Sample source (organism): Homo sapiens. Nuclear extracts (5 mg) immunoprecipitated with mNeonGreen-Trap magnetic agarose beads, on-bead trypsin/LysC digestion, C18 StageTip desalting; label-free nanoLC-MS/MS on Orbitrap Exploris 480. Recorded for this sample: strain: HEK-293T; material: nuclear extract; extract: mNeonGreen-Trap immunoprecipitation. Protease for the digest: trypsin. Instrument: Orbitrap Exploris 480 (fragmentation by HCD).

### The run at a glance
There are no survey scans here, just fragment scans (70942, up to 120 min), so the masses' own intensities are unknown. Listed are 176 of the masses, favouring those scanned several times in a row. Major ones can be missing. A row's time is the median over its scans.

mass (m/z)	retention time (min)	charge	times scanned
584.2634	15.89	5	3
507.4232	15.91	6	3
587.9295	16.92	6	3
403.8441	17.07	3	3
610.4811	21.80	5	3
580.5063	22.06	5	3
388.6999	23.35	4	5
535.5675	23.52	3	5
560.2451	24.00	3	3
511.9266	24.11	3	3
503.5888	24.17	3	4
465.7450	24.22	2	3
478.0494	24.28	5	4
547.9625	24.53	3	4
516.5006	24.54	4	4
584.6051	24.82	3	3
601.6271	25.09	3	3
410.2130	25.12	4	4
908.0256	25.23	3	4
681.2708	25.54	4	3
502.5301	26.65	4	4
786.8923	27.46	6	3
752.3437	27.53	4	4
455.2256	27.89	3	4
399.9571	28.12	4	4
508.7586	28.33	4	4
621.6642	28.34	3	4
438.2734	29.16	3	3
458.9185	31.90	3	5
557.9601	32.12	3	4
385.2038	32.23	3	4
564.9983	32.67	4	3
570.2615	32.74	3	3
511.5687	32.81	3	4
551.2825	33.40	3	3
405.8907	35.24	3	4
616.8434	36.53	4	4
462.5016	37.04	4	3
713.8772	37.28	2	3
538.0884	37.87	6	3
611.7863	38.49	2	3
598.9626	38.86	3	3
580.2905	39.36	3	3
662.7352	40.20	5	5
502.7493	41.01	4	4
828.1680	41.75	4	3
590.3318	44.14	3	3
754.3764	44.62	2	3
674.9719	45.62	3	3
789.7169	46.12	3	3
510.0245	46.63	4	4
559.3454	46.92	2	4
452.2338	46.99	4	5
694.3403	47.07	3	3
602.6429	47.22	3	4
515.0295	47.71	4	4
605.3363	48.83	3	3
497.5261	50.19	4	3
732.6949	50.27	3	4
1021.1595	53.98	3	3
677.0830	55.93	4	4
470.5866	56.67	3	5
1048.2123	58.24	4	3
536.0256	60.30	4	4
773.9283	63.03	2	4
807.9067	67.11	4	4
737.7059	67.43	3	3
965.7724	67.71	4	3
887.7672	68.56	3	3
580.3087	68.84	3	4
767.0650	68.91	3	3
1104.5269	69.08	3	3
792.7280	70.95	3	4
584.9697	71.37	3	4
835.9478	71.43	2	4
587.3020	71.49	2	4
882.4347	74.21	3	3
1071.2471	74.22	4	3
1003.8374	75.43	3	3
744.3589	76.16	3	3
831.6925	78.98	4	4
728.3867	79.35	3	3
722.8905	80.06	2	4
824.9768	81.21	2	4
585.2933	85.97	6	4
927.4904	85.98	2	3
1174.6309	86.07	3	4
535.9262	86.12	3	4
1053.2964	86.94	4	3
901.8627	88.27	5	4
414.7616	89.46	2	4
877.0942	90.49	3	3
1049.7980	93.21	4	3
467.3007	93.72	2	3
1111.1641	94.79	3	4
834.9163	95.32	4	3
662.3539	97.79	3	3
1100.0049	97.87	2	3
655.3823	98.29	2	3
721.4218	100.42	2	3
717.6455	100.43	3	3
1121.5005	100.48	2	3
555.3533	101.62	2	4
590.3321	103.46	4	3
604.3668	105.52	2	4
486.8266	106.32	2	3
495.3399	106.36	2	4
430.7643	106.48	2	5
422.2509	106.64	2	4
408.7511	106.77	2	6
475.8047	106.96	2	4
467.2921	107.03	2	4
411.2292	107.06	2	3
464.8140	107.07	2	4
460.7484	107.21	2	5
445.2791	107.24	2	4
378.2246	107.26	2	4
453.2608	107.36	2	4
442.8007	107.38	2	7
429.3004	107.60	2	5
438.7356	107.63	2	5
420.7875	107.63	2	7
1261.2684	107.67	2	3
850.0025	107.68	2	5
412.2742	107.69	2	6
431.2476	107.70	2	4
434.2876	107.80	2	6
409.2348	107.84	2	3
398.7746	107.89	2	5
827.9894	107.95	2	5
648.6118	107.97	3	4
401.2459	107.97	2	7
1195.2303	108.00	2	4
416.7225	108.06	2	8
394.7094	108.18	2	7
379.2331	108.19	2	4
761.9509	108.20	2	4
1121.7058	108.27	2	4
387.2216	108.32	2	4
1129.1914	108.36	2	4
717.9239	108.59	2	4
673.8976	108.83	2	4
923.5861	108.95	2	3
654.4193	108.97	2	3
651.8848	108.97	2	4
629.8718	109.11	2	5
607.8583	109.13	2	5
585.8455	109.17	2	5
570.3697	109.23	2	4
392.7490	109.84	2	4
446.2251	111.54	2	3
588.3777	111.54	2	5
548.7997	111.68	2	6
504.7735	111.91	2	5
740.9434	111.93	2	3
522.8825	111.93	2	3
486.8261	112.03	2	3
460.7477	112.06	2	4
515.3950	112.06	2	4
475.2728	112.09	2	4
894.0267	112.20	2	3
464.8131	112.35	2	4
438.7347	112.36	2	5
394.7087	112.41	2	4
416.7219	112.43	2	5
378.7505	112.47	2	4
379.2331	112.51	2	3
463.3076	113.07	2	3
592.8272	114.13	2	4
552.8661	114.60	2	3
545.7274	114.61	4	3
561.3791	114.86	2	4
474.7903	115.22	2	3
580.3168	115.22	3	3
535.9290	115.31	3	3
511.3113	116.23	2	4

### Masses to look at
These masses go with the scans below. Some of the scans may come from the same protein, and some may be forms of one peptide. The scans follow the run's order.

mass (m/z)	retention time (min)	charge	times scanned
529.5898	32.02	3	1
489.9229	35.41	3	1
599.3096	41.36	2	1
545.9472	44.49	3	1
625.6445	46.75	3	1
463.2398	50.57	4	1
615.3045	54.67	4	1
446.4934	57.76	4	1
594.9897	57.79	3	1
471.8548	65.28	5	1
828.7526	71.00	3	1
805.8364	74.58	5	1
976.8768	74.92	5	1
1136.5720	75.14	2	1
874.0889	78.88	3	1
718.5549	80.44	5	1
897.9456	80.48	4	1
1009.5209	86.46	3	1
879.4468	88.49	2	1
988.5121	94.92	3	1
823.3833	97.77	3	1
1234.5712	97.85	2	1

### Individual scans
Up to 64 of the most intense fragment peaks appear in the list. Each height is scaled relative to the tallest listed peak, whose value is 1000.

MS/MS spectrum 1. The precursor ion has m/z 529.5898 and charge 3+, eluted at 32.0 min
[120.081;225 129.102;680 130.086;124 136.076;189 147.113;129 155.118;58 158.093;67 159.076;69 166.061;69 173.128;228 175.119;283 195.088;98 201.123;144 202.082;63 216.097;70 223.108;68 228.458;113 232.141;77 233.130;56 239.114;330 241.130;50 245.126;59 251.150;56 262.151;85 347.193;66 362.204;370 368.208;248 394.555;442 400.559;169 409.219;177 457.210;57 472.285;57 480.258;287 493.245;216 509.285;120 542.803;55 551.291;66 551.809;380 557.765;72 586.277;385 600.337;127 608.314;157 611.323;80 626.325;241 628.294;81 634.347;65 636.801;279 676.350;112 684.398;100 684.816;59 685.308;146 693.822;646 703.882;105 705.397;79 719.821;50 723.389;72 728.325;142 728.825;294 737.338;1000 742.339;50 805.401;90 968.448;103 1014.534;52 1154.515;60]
Rank 1: LSNTGEYESQRFR
How sure: very high
Alternatives: none close
Ions assigned:
ion	m/z
y(1)	175.119
y(5)^2	347.193
y(7)^2	493.245
y(8)^2	557.765
y(9)^2	586.277
y(10)^2	636.801
y(11)^2	693.822
y(12)^2	737.338
b(2)	201.123
y(1)-17	158.093
y(5)-17	676.350
y(6)-17	805.401
y(7)-17	968.448
y(9)-17	1154.515
y(10)-17^2	628.294
y(11)-18^2	684.816
y(11)-17^2	685.308
y(12)-17^2	728.825
a(2)	173.128
int TG	159.076
int SN	202.082
int NT	216.097
immonium F	120.081
immonium Y	136.076

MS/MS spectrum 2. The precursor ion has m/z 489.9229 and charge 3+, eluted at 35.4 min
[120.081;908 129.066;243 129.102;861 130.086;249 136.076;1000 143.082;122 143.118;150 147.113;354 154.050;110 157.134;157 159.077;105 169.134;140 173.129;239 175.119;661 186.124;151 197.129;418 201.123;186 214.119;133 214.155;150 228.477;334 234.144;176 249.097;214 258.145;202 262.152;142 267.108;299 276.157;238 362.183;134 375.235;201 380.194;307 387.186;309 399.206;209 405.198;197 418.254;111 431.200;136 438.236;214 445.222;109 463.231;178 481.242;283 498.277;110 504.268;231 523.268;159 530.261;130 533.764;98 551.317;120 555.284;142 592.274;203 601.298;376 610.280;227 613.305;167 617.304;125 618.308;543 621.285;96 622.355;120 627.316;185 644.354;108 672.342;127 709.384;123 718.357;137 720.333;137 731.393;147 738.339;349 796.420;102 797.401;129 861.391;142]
Rank 1: NRASTAASSALGFSK
How sure: very high
Alternatives: none close
Ions assigned:
ion	m/z
y(1)	147.113
y(2)	234.144
y(4)	438.236
y(5)	551.317
y(6)	622.355
y(7)	709.384
y(8)	796.420
b(5)	530.261
b(6)	601.298
b(7)	672.342
b(8)^2	380.194
y(1)-18	129.102
y(1)-17	130.086
y(12)-17^2	555.284
immonium F	120.081
Probably co-isolated: EHLTEQINVEEK, charge 3, m/z 490.25; its peaks: b(2) 267.108, y(2) 276.157, y(3) 405.198, b(4) 481.242, y(4) 504.268, b(5) 610.280, y(5) 618.308, y(6) 731.393, b(6) 738.339

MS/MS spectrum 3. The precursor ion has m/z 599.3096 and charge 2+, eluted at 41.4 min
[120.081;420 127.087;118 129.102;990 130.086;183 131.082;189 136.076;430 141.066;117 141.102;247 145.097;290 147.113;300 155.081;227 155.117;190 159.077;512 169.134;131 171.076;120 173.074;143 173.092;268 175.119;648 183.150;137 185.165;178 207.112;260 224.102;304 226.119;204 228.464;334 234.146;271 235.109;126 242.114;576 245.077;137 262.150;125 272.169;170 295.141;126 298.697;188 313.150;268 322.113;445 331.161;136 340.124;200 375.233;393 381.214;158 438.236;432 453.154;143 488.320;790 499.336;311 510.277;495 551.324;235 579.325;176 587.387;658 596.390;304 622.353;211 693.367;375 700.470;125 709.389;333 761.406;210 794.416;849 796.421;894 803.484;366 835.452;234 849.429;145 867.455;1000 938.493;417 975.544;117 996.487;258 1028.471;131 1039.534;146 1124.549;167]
Compared with scan 2, the neutral mass is about 270.14 Da lighter. The peaks in common include scan 2's y(1), y(2), y(4), y(5), y(6), y(7) and y(8). Shifted by that mass: that scan's b(6) to 331.161 (b(4) here).
Rank 1: ASTAASSALGFSK
How sure: very high
Alternatives: none close
Ions assigned:
ion	m/z
y(1)	147.113
y(2)	234.146
y(3)	381.214
y(4)	438.236
y(5)	551.324
y(6)	622.353
y(7)	709.389
y(8)	796.421
y(9)	867.455
y(10)	938.493
y(11)	1039.534
b(2)	159.077
b(4)	331.161
y(1)-18	129.102
y(1)-17	130.086
b(2)-18	141.066
b(3)-18	242.114
b(4)-18	313.150
a(2)	131.082
immonium F	120.081

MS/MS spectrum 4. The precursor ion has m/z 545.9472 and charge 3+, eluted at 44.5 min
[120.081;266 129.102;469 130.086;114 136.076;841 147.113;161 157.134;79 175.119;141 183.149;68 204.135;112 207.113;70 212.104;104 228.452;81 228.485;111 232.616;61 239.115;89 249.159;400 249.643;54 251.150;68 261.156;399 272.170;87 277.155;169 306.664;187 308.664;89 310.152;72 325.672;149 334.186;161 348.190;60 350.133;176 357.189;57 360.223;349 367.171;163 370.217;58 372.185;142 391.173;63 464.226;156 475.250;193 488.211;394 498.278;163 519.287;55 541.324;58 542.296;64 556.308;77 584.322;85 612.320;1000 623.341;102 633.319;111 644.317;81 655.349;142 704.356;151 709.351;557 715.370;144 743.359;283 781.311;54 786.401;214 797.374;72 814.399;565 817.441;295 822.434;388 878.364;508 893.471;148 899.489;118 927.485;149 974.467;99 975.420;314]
Rank 1: NRVQNMALYADVGGK
How sure: very high
Alternatives: none close
Ions assigned:
ion	m/z
y(1)	147.113
y(2)	204.135
y(3)	261.156
y(4)	360.223
y(5)	475.250
y(7)	709.351
y(8)	822.434
y(9)	893.471
b(3)	370.217
b(4)	498.278
b(4)^2	249.643
b(5)	612.320
b(5)^2	306.664
b(6)	743.359
b(6)^2	372.185
b(7)	814.399
b(8)	927.485
y(1)-18	129.102
y(1)-17	130.086
b(7)-17	797.374
a(5)	584.322
a(6)	715.370
a(7)	786.401
a(8)	899.489
int LY-28	249.159
int LY	277.155
int ALY	348.190
int YAD	350.133
immonium Y	136.076

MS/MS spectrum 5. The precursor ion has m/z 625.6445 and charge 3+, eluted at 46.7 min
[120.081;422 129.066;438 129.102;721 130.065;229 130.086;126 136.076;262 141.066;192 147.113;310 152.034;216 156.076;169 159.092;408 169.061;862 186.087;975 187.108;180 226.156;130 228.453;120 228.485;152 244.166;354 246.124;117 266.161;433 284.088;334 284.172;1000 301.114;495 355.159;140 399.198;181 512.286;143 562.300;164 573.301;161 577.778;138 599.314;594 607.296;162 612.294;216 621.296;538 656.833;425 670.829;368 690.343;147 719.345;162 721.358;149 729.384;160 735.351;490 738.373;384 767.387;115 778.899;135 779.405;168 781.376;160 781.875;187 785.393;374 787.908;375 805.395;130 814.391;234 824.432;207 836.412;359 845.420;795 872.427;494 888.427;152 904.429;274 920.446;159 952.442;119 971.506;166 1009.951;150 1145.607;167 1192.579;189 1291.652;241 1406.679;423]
Rank 1: GQDVGRYQVSWSLDHK
How sure: very high
Alternatives: none close
Ions assigned:
ion	m/z
y(1)	147.113
y(2)	284.172
y(3)	399.198
y(4)	512.286
y(5)	599.314
y(6)	785.393
y(7)	872.427
y(12)^2	738.373
y(13)^2	787.908
y(14)^2	845.420
b(2)	186.087
b(3)	301.114
b(8)	904.429
y(1)-18	129.102
y(1)-17	130.086
y(2)-18	266.161
y(6)-18	767.387
y(13)-18^2	778.899
y(14)-18^2	836.412
b(2)-17	169.061
b(3)-17	284.088
int VS	187.108
immonium Y	136.076
immonium W	159.092
y(13)-18^2+i	779.405

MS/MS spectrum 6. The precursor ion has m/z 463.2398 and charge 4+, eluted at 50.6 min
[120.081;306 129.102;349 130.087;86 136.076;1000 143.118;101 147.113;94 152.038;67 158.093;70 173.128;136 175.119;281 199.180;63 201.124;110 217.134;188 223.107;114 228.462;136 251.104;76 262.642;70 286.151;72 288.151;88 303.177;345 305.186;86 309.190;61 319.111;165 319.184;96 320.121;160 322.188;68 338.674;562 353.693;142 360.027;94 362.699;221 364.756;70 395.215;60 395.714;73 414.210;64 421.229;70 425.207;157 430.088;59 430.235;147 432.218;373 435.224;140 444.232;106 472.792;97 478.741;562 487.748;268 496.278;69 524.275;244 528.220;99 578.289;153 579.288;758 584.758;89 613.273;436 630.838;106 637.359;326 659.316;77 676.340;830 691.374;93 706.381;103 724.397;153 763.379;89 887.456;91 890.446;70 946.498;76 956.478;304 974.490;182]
Rank 1: MRHVISYSLSPFEQR
How sure: very high
Alternatives: none close
Ions assigned:
ion	m/z
y(1)	175.119
y(2)	303.177
y(3)	432.218
y(4)	579.288
y(5)	676.340
y(5)^2	338.674
y(6)	763.379
b(2)	288.151
b(3)	425.207
b(4)	524.275
b(4)^2	262.642
b(5)	637.359
b(5)^2	319.184
b(6)	724.397
b(6)^2	362.699
b(7)	887.456
b(7)^2	444.232
b(8)	974.490
b(8)^2	487.748
y(1)-17	158.093
y(2)-17	286.151
y(3)-18	414.210
y(5)-17	659.316
b(6)-18	706.381
b(6)-18^2	353.693
b(7)-18^2	435.224
b(8)-18	956.478
b(8)-18^2	478.741
a(4)	496.278
a(8)	946.498
int IS-28	173.128
int IS	201.124
int SY-28	223.107
int SY	251.104
immonium F	120.081
immonium Y	136.076

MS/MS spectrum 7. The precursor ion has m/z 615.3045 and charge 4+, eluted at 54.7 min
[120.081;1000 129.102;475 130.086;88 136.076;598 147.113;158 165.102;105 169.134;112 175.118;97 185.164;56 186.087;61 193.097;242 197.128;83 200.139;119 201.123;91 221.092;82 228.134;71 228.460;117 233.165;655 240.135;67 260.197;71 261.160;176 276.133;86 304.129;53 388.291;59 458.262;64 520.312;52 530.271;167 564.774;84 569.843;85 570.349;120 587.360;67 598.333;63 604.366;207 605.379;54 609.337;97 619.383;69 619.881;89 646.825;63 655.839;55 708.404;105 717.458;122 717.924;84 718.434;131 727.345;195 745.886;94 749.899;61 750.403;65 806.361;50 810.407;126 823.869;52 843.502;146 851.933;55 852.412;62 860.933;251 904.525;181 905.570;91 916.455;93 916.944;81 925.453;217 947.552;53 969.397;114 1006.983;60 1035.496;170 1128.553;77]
Rank 1: LFQGYETEEREETELSEKIK
How sure: very high
Alternatives: none close
Ions assigned:
ion	m/z
y(1)	147.113
y(2)	260.197
y(3)	388.291
y(5)	604.366
y(6)	717.458
y(12)^2	745.886
y(13)^2	810.407
y(14)^2	860.933
y(15)^2	925.453
y(16)^2	1006.983
y(17)^2	1035.496
b(2)	261.160
y(1)-18	129.102
y(1)-17	130.086
y(14)-18^2	851.933
y(14)-17^2	852.412
y(15)-18^2	916.455
y(15)-17^2	916.944
a(2)	233.165
int QG	186.087
int GY-28	193.097
int LS	201.123
int GY	221.092
int FQ	276.133
int LSEK	458.262
immonium F	120.081
immonium Y	136.076

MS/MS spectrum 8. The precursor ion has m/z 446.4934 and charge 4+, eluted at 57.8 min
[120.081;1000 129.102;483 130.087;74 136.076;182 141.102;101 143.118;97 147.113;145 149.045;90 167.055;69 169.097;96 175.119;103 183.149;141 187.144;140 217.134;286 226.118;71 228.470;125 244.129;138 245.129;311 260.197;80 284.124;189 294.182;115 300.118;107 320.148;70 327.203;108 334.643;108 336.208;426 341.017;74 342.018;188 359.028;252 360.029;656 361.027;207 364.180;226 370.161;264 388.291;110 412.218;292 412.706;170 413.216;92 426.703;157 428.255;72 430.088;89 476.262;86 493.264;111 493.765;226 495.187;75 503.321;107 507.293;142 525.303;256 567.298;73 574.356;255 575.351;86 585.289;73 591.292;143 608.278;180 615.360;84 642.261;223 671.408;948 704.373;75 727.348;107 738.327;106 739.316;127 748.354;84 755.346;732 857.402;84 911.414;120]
Rank 1: FNGHDALPFIPADKLK
How sure: very high
Alternatives: none close
Ions assigned:
ion	m/z
y(1)	147.113
y(2)	260.197
y(3)	388.291
y(4)	503.321
y(5)	574.356
y(6)	671.408
y(6)^2	336.208
b(6)	642.261
b(7)	755.346
b(8)^2	426.703
y(1)-18	129.102
y(1)-17	130.087
y(6)-18^2	327.203
b(7)-17	738.327
a(7)	727.348
int PAD	284.124
int PADK	412.218
int PADKL	525.303
immonium F	120.081

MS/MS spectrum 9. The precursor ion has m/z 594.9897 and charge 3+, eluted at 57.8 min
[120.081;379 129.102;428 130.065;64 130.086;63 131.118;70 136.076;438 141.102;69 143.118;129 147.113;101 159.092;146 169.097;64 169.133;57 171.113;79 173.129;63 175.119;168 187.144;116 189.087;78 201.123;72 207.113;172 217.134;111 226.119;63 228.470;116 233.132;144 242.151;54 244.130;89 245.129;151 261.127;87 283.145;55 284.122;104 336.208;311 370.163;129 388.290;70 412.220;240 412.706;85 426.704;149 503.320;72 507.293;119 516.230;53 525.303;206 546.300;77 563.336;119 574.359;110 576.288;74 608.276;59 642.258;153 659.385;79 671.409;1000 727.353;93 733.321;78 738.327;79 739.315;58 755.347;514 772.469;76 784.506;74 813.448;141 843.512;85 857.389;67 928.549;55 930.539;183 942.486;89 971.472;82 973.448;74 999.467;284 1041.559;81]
Same neutral mass as scan 8, in a different charge state and at about the same time. Recurring here: scan 8's b(7), b(8)^2, y(1), y(3), y(4), y(5), y(6) and y(6)^2.
Rank 1: FNGHDALPFIPADKLK
How sure: very high
Alternatives: none close
Ions assigned:
ion	m/z
y(1)	147.113
y(3)	388.290
y(4)	503.320
y(5)	574.359
y(6)	671.409
y(6)^2	336.208
b(6)	642.258
b(7)	755.347
b(8)^2	426.704
b(9)	999.467
y(1)-18	129.102
y(1)-17	130.086
b(7)-17	738.327
a(7)	727.353
a(9)	971.472
int PAD	284.122
int PADK	412.220
int PADKL	525.303
immonium F	120.081

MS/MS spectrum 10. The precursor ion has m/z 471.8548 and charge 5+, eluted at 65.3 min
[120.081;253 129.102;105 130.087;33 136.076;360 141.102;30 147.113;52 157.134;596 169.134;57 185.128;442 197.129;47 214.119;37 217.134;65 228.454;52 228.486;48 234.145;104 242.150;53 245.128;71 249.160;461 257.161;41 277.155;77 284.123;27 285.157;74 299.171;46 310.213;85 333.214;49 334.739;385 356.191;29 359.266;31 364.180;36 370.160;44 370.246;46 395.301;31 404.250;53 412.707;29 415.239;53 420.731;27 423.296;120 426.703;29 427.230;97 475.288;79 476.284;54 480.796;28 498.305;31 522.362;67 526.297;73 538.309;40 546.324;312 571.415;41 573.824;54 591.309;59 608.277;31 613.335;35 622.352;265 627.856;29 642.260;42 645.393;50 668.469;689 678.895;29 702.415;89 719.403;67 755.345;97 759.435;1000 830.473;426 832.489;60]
Relative to scan 9, the neutral mass is about 572.29 Da heavier. Recurring here: that scan's b(6), b(7) and b(8)^2. Moved by the same mass, divided by the ion's charge: scan 9's y(1) to 719.403 (y(6) here), y(6)^2 to 622.352 (y(11)^2 here).
Rank 1: FNGHDALPFIPADKLKDLTSR
How sure: high
Alternatives: none close
Ions assigned:
ion	m/z
y(4)	476.284
y(5)	591.309
y(6)	719.403
y(7)	832.489
y(8)^2	480.796
y(9)^2	538.309
y(10)^2	573.824
y(11)^2	622.352
y(11)^3	415.239
y(12)^2	678.895
b(6)	642.260
b(7)	755.345
b(8)^2	426.703
immonium F	120.081

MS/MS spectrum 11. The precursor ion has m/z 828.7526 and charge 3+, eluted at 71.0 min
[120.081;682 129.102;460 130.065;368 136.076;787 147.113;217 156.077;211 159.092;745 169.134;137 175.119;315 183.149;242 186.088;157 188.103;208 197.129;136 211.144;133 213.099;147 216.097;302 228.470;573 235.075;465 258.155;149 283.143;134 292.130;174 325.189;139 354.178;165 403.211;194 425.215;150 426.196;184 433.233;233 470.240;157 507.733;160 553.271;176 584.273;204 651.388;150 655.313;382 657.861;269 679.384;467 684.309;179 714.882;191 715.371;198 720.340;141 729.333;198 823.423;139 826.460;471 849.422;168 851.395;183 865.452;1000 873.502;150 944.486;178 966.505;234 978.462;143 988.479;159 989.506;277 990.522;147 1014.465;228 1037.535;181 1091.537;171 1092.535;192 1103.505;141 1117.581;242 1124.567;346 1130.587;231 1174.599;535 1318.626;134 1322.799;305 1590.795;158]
Rank 1: NTAEVLQHPNTSVLECLDSVGQK as its M+2 isotope
How sure: very low
Alternatives: NTAEVLQHPN(deam)TSVLECLDSVGQK as its M+1 isotope (very low)
A deamidated peptide is hard to tell from a heavier isotope of the unmodified one.
Ions assigned (best match):
ion	m/z
y(1)	147.113
y(8)	849.422
y(8)^2	425.215
y(9)	978.462
y(10)	1091.537
b(2)	216.097
y(1)-18	129.102
a(2)	188.103
y(10)+i	1092.535

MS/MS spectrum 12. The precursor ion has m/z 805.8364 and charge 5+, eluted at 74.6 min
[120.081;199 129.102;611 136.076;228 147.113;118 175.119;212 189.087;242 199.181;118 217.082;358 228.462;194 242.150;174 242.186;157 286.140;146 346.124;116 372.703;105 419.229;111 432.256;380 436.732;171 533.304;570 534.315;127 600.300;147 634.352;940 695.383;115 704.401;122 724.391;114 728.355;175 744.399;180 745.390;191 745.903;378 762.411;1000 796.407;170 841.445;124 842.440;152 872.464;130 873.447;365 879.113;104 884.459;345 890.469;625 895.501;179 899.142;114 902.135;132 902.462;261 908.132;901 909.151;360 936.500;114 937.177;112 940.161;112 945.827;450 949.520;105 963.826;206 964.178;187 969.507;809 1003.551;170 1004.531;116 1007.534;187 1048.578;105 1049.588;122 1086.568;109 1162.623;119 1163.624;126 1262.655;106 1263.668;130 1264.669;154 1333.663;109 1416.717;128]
Rank 1: unidentified

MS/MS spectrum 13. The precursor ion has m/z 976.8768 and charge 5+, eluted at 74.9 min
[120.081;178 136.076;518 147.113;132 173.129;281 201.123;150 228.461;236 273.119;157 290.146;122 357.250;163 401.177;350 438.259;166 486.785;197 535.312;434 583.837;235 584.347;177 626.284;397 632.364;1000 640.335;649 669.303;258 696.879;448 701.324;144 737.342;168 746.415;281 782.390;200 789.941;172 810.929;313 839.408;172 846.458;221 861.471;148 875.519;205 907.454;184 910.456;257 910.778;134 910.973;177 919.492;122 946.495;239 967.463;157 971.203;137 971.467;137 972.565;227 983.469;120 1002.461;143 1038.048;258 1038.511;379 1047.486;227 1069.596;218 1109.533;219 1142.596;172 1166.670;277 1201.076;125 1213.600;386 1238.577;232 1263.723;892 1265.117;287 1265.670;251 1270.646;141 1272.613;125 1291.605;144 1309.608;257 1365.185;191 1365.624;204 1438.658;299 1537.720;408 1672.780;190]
Rank 1: unassigned

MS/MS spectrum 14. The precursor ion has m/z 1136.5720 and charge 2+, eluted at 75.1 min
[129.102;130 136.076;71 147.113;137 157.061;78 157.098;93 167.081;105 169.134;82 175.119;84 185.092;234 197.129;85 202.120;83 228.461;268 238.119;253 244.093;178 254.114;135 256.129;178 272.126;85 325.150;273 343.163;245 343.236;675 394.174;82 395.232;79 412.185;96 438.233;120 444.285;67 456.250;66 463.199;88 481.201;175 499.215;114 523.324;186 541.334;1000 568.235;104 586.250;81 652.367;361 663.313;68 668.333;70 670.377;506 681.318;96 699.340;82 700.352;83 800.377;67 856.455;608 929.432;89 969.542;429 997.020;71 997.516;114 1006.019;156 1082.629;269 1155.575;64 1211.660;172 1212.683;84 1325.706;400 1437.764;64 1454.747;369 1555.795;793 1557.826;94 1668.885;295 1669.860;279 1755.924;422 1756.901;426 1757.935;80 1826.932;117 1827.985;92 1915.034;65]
Rank 1: SSSPSASLTENELLWEPTPVK
How sure: very high
Alternatives: none close
Ions assigned:
ion	m/z
y(1)	147.113
y(3)	343.236
y(4)	444.285
y(5)	541.334
y(6)	670.377
y(7)	856.455
y(8)	969.542
y(9)	1082.629
y(10)	1211.660
y(11)	1325.706
y(12)	1454.747
y(13)	1555.795
y(14)	1668.885
y(15)	1755.924
y(16)	1826.932
y(18)^2	1006.019
y(1)-18	129.102
y(5)-18	523.324
y(6)-18	652.367
y(18)-18^2	997.020
y(18)-17^2	997.516
b(2)-18	157.061
b(3)-18	244.093
b(6)-18	499.215
b(7)-18	586.250
b(8)-18	699.340
b(9)-18	800.377
b(10)-18	929.432
int SP-28	157.098
int SP-18	167.081
int PV-28	169.134
int SP	185.092
int PV	197.129
int PSA-18	238.119
int SSP-18	254.114
int PSA	256.129
int SSP	272.126
int SPSA	343.163

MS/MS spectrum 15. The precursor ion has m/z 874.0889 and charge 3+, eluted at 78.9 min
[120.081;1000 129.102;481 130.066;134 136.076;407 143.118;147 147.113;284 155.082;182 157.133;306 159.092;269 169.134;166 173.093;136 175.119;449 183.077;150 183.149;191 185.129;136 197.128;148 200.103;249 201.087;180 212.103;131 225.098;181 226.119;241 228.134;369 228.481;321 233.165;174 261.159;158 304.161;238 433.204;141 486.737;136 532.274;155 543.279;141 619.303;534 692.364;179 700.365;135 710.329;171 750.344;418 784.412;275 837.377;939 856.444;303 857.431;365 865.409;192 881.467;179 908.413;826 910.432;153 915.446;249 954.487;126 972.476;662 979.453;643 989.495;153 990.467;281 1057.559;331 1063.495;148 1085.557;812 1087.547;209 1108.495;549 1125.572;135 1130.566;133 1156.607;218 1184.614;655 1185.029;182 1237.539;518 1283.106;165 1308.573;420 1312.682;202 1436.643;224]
Rank 1: LRAQWEMGIVQAEEAASMSVEER
How sure: very high
Alternatives: none close
Ions assigned:
ion	m/z
y(1)	175.119
y(2)	304.161
y(3)	433.204
y(4)	532.274
y(5)	619.303
y(6)	750.344
y(7)	837.377
y(8)	908.413
y(9)	979.453
y(10)	1108.495
y(11)	1237.539
y(12)	1308.573
y(13)	1436.643
b(6)	784.412
b(7)	915.446
b(8)	972.476
b(8)^2	486.737
b(9)	1085.557
b(9)^2	543.279
b(10)	1184.614
b(11)	1312.682
b(12)^2	692.364
a(9)	1057.559
int AE-28	173.093
int AE-18	183.077
int AQ	200.103
int AE	201.087
int VQ	228.134
immonium W	159.092

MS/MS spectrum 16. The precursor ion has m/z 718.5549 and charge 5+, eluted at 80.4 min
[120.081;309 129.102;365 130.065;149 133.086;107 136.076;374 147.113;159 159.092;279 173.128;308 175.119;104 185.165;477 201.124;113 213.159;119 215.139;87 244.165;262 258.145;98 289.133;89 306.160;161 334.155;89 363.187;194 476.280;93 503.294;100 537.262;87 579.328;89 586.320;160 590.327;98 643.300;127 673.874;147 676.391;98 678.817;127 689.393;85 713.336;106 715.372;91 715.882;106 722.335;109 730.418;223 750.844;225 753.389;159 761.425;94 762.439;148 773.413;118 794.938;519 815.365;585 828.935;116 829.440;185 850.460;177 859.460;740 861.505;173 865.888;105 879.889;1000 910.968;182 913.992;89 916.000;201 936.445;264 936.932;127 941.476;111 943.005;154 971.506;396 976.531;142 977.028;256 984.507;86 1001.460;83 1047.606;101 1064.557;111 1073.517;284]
Rank 1: HRDEVVAEHPDASGEEIEELLRSQWSLLSEK
How sure: very high
Alternatives: none close
Ions assigned:
ion	m/z
y(1)	147.113
y(3)	363.187
y(6)	676.391
y(11)^2	673.874
y(12)^2	730.418
y(13)^2	794.938
y(14)^2	859.460
y(15)^2	916.000
b(8)	936.445
b(9)	1073.517
b(9)^2	537.262
b(11)^2	643.300
b(12)^2	678.817
b(13)^2	722.335
b(14)^2	750.844
b(15)^2	815.365
b(16)^2	879.889
y(1)-18	129.102
y(2)-18	258.145
y(14)-18^2	850.460
y(18)-18^2	1064.557
b(13)-18^2	713.336
int SL-28	173.128
int SL	201.124
immonium W	159.092

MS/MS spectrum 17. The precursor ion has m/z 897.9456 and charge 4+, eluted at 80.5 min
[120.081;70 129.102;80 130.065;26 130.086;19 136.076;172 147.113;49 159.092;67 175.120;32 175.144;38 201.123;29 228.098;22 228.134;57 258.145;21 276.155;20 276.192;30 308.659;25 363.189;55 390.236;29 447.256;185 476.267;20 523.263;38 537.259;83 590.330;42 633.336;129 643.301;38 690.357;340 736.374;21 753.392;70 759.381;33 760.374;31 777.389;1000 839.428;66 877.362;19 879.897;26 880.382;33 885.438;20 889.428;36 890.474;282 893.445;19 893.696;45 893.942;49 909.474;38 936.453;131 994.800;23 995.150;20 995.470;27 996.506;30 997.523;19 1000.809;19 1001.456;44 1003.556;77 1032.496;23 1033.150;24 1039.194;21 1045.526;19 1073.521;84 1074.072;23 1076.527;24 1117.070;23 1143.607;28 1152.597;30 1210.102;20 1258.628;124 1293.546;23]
Same neutral mass as scan 16, at another charge and at about the same time. Shared peaks include that scan's b(8), b(9), b(9)^2, b(11)^2, b(16)^2, y(1) and y(3).
Rank 1: HRDEVVAEHPDASGEEIEELLRSQWSLLSEK
How sure: high
Alternatives: none close
Ions assigned:
ion	m/z
y(1)	147.113
y(2)	276.155
y(3)	363.189
y(4)	476.267
y(19)^2	1117.070
y(20)^2	1152.597
y(21)^2	1210.102
y(22)^2	1258.628
y(22)^3	839.428
b(6)	736.374
b(8)	936.453
b(9)	1073.521
b(9)^2	537.259
b(11)^2	643.301
b(16)^2	879.897
b(26)^3	1000.809
y(1)-18	129.102
y(1)-17	130.086
y(2)-18	258.145
parent-18^4	893.445
parent-17^4	893.696
immonium W	159.092
parent-17^4+i	893.942

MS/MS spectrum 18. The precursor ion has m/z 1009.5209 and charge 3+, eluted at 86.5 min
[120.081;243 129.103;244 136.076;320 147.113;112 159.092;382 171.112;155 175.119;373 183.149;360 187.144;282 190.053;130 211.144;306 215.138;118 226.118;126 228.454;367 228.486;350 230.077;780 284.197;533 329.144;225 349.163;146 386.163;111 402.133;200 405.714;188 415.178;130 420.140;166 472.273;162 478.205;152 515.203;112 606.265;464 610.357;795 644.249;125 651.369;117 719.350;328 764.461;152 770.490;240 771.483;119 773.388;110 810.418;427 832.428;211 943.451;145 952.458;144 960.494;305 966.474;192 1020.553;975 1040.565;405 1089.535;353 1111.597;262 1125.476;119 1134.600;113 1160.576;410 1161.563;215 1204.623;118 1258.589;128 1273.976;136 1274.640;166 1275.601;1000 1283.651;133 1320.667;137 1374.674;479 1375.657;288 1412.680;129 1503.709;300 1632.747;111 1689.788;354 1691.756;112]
Rank 1: GLLLPAGAAPGQQEESWGGSVPLPCPPPATK as its M+1 isotope
How sure: low
Alternatives: none close
Ions assigned:
ion	m/z
y(1)	147.113
y(6)	610.357
y(8)	810.418
y(8)^2	405.714
y(10)	1020.553
b(2)	171.112
b(3)	284.197
b(9)	764.461
y(1)-18	129.103
int PAG	226.118
immonium W	159.092

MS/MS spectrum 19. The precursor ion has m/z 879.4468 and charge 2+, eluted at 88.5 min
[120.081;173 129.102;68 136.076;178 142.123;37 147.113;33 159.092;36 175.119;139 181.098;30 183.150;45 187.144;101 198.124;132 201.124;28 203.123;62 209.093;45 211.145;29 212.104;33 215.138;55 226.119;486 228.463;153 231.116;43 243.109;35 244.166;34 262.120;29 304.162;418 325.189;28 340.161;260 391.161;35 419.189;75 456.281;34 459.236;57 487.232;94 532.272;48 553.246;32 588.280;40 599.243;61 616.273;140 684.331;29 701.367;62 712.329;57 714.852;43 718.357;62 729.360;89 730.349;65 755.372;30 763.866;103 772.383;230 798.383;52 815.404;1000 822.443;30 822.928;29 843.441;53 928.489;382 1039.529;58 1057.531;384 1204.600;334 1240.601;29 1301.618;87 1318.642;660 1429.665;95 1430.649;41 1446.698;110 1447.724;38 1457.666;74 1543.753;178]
Rank 1: LTPQNFELPWLDER
How sure: very high
Alternatives: none close
Ions assigned:
ion	m/z
y(1)	175.119
y(2)	304.162
y(3)	419.189
y(4)	532.272
y(5)	718.357
y(6)	815.404
y(7)	928.489
y(8)	1057.531
y(9)	1204.600
y(10)	1318.642
y(11)	1446.698
y(12)	1543.753
y(12)^2	772.383
b(2)	215.138
b(6)	701.367
y(6)-17	798.383
y(8)-18	1039.529
y(10)-17	1301.618
y(11)-17	1429.665
y(11)-18^2	714.852
y(12)-17^2	763.866
b(6)-17	684.331
a(2)	187.144
int LP-28	183.150
int PQ-28	198.124
int LP	211.145
int PQ	226.119
int QN	243.109
int NF	262.120
int PQN	340.161
int NFE	391.161
int PQNF	487.232
int PQNFE	616.273
int PQNFEL	729.360
immonium F	120.081
immonium W	159.092

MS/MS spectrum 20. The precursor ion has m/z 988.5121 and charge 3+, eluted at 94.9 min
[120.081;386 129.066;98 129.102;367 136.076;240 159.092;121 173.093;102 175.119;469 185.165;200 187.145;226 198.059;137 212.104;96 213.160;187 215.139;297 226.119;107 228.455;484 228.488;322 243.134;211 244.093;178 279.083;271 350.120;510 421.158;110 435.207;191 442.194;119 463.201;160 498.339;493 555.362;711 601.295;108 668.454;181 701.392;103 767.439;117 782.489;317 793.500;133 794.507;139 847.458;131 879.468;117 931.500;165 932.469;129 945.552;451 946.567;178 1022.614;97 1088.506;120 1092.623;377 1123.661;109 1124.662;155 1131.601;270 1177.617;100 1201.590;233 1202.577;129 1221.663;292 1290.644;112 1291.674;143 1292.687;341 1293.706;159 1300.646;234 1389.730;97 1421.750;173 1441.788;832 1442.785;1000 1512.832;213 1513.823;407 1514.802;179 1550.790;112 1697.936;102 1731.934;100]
Rank 1: LVLDKDMAEEGVLEEAEFYNIGPLIR
How sure: very high
Alternatives: none close
Ions assigned:
ion	m/z
y(1)	175.119
y(4)	498.339
y(5)	555.362
y(7)	782.489
y(8)	945.552
y(9)	1092.623
y(10)	1221.663
y(12)	1421.750
y(13)	1550.790
b(2)	213.160
b(11)^2	601.295
b(12)	1300.646
a(2)	185.165
immonium F	120.081
immonium Y	136.076

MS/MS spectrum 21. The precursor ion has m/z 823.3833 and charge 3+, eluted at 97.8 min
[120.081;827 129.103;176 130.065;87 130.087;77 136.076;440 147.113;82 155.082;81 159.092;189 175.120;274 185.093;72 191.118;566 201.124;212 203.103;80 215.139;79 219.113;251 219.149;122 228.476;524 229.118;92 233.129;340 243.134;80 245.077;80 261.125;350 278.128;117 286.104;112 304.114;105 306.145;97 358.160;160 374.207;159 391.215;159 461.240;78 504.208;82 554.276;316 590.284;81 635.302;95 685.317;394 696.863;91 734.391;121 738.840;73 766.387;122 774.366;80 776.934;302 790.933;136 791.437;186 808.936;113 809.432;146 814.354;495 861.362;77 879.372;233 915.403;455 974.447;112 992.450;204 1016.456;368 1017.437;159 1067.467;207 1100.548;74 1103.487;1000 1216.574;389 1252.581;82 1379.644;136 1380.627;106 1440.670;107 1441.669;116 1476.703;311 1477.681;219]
Rank 1: AFSSEIEDLPYLSTTEMYLCR
How sure: very high
Alternatives: none close
Ions assigned:
ion	m/z
y(1)	175.120
y(2)	278.128
y(3)	391.215
y(4)	554.276
y(5)	685.317
y(6)	814.354
y(7)	915.403
y(8)	1016.456
y(9)	1103.487
y(10)	1216.574
y(11)	1379.644
y(12)	1476.703
y(12)^2	738.840
b(2)	219.113
b(3)	306.145
b(6)	635.302
b(8)	879.372
b(9)	992.450
b(11)	1252.581
b(5)-18	504.208
b(8)-18	861.362
b(9)-18	974.447
a(2)	191.118
int TT-18	185.093
int LS	201.124
int TT	203.103
int EI-28	215.139
int DL	229.118
int PY-28	233.129
int EI	243.134
int ED	245.077
int PY	261.125
int SSE-18	286.104
int SSE	304.114
int IED	358.160
int LPY	374.207
int PYLS	461.240
immonium F	120.081
immonium Y	136.076

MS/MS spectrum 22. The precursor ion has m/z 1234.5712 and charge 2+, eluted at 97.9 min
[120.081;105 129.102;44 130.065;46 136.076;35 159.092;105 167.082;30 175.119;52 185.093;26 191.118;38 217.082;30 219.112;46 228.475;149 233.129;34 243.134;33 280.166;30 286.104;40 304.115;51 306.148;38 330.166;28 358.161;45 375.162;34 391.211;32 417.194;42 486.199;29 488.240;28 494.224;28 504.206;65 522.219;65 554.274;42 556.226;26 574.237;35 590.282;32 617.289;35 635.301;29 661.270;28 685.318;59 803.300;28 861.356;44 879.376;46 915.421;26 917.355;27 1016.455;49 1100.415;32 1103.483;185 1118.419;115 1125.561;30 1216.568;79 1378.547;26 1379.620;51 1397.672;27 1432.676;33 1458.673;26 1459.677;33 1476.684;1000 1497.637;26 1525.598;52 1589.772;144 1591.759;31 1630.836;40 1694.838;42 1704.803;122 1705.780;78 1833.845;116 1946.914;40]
The same neutral mass as scan 21, in a different charge state and at about the same time. The peaks in common include that scan's y(4), y(5), y(7), y(8), y(9), y(10), y(11) and y(12).
Rank 1: AFSSEIEDLPYLSTTEMYLCR
How sure: very high
Alternatives: none close
Ions assigned:
ion	m/z
y(1)	175.119
y(3)	391.211
y(4)	554.274
y(5)	685.318
y(7)	915.421
y(8)	1016.455
y(9)	1103.483
y(10)	1216.568
y(11)	1379.620
y(12)	1476.684
y(13)	1589.772
y(14)	1704.803
y(15)	1833.845
y(16)	1946.914
b(2)	219.112
b(3)	306.148
b(5)	522.219
b(6)	635.301
b(8)	879.376
y(12)-18	1458.673
y(12)-17	1459.677
b(4)-18	375.162
b(5)-18	504.206
b(6)-18	617.289
b(8)-18	861.356
a(2)	191.118
a(5)	494.224
int SE	217.082
int EI	243.134
int SSE-18	286.104
int SSE	304.115
int SEI	330.166
int IED	358.161
int SSEI	417.194
immonium F	120.081
immonium Y	136.076

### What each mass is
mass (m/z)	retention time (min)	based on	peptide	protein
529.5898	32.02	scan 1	LSNTGEYESQRFR	PNKD
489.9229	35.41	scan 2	NRASTAASSALGFSK	NSD2
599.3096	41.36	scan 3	ASTAASSALGFSK	NSD2
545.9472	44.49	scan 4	NRVQNMALYADVGGK	SSR4
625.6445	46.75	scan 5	GQDVGRYQVSWSLDHK	SSR4
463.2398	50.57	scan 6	MRHVISYSLSPFEQR	UQCRQ
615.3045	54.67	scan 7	LFQGYETEEREETELSEKIK	MSL1
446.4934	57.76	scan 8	FNGHDALPFIPADKLK	NSD2
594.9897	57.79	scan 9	FNGHDALPFIPADKLK	NSD2
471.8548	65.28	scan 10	FNGHDALPFIPADKLKDLTSR	NSD2
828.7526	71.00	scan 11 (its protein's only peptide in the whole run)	NTAEVLQHPNTSVLECLDSVGQK as its M+2 isotope (only a guess)	REXO5, if the peptide is right (rests on one peptide)
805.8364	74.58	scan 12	unlabelled	-
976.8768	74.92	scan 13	unlabelled	-
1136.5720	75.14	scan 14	SSSPSASLTENELLWEPTPVK	a variant or close relative of NSD2
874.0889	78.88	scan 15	LRAQWEMGIVQAEEAASMSVEER	NSD2
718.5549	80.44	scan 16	HRDEVVAEHPDASGEEIEELLRSQWSLLSEK	NSD2
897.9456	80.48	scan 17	HRDEVVAEHPDASGEEIEELLRSQWSLLSEK	NSD2
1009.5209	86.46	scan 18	GLLLPAGAAPGQQEESWGGSVPLPCPPPATK as its M+1 isotope (uncertain)	MSL1, if the peptide is right
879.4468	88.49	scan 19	LTPQNFELPWLDER	MSL1
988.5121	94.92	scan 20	LVLDKDMAEEGVLEEAEFYNIGPLIR	KCTD17
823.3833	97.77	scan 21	AFSSEIEDLPYLSTTEMYLCR	MSL1
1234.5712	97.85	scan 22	AFSSEIEDLPYLSTTEMYLCR	MSL1

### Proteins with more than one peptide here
- Scans 2, 3, 8, 9, 10, 14, 15, 16 and 17: 7 peptides of Histone-lysine N-methyltransferase NSD2 (NSD2, O96028) or of its close relatives.
- Scans 4 and 5: 2 peptides of Translocon-associated protein subunit delta (SSR4, P51571). These scans cover residues 59-73 and 80-95 of its 173 residues.
- Scans 7, 19, 21 and 22: 3 peptides of Male-specific lethal 1 homolog (MSL1, Q68DK7). These scans cover residues 282-301, 415-435 and 582-595 of its 614 residues. Scan 18 may belong here too.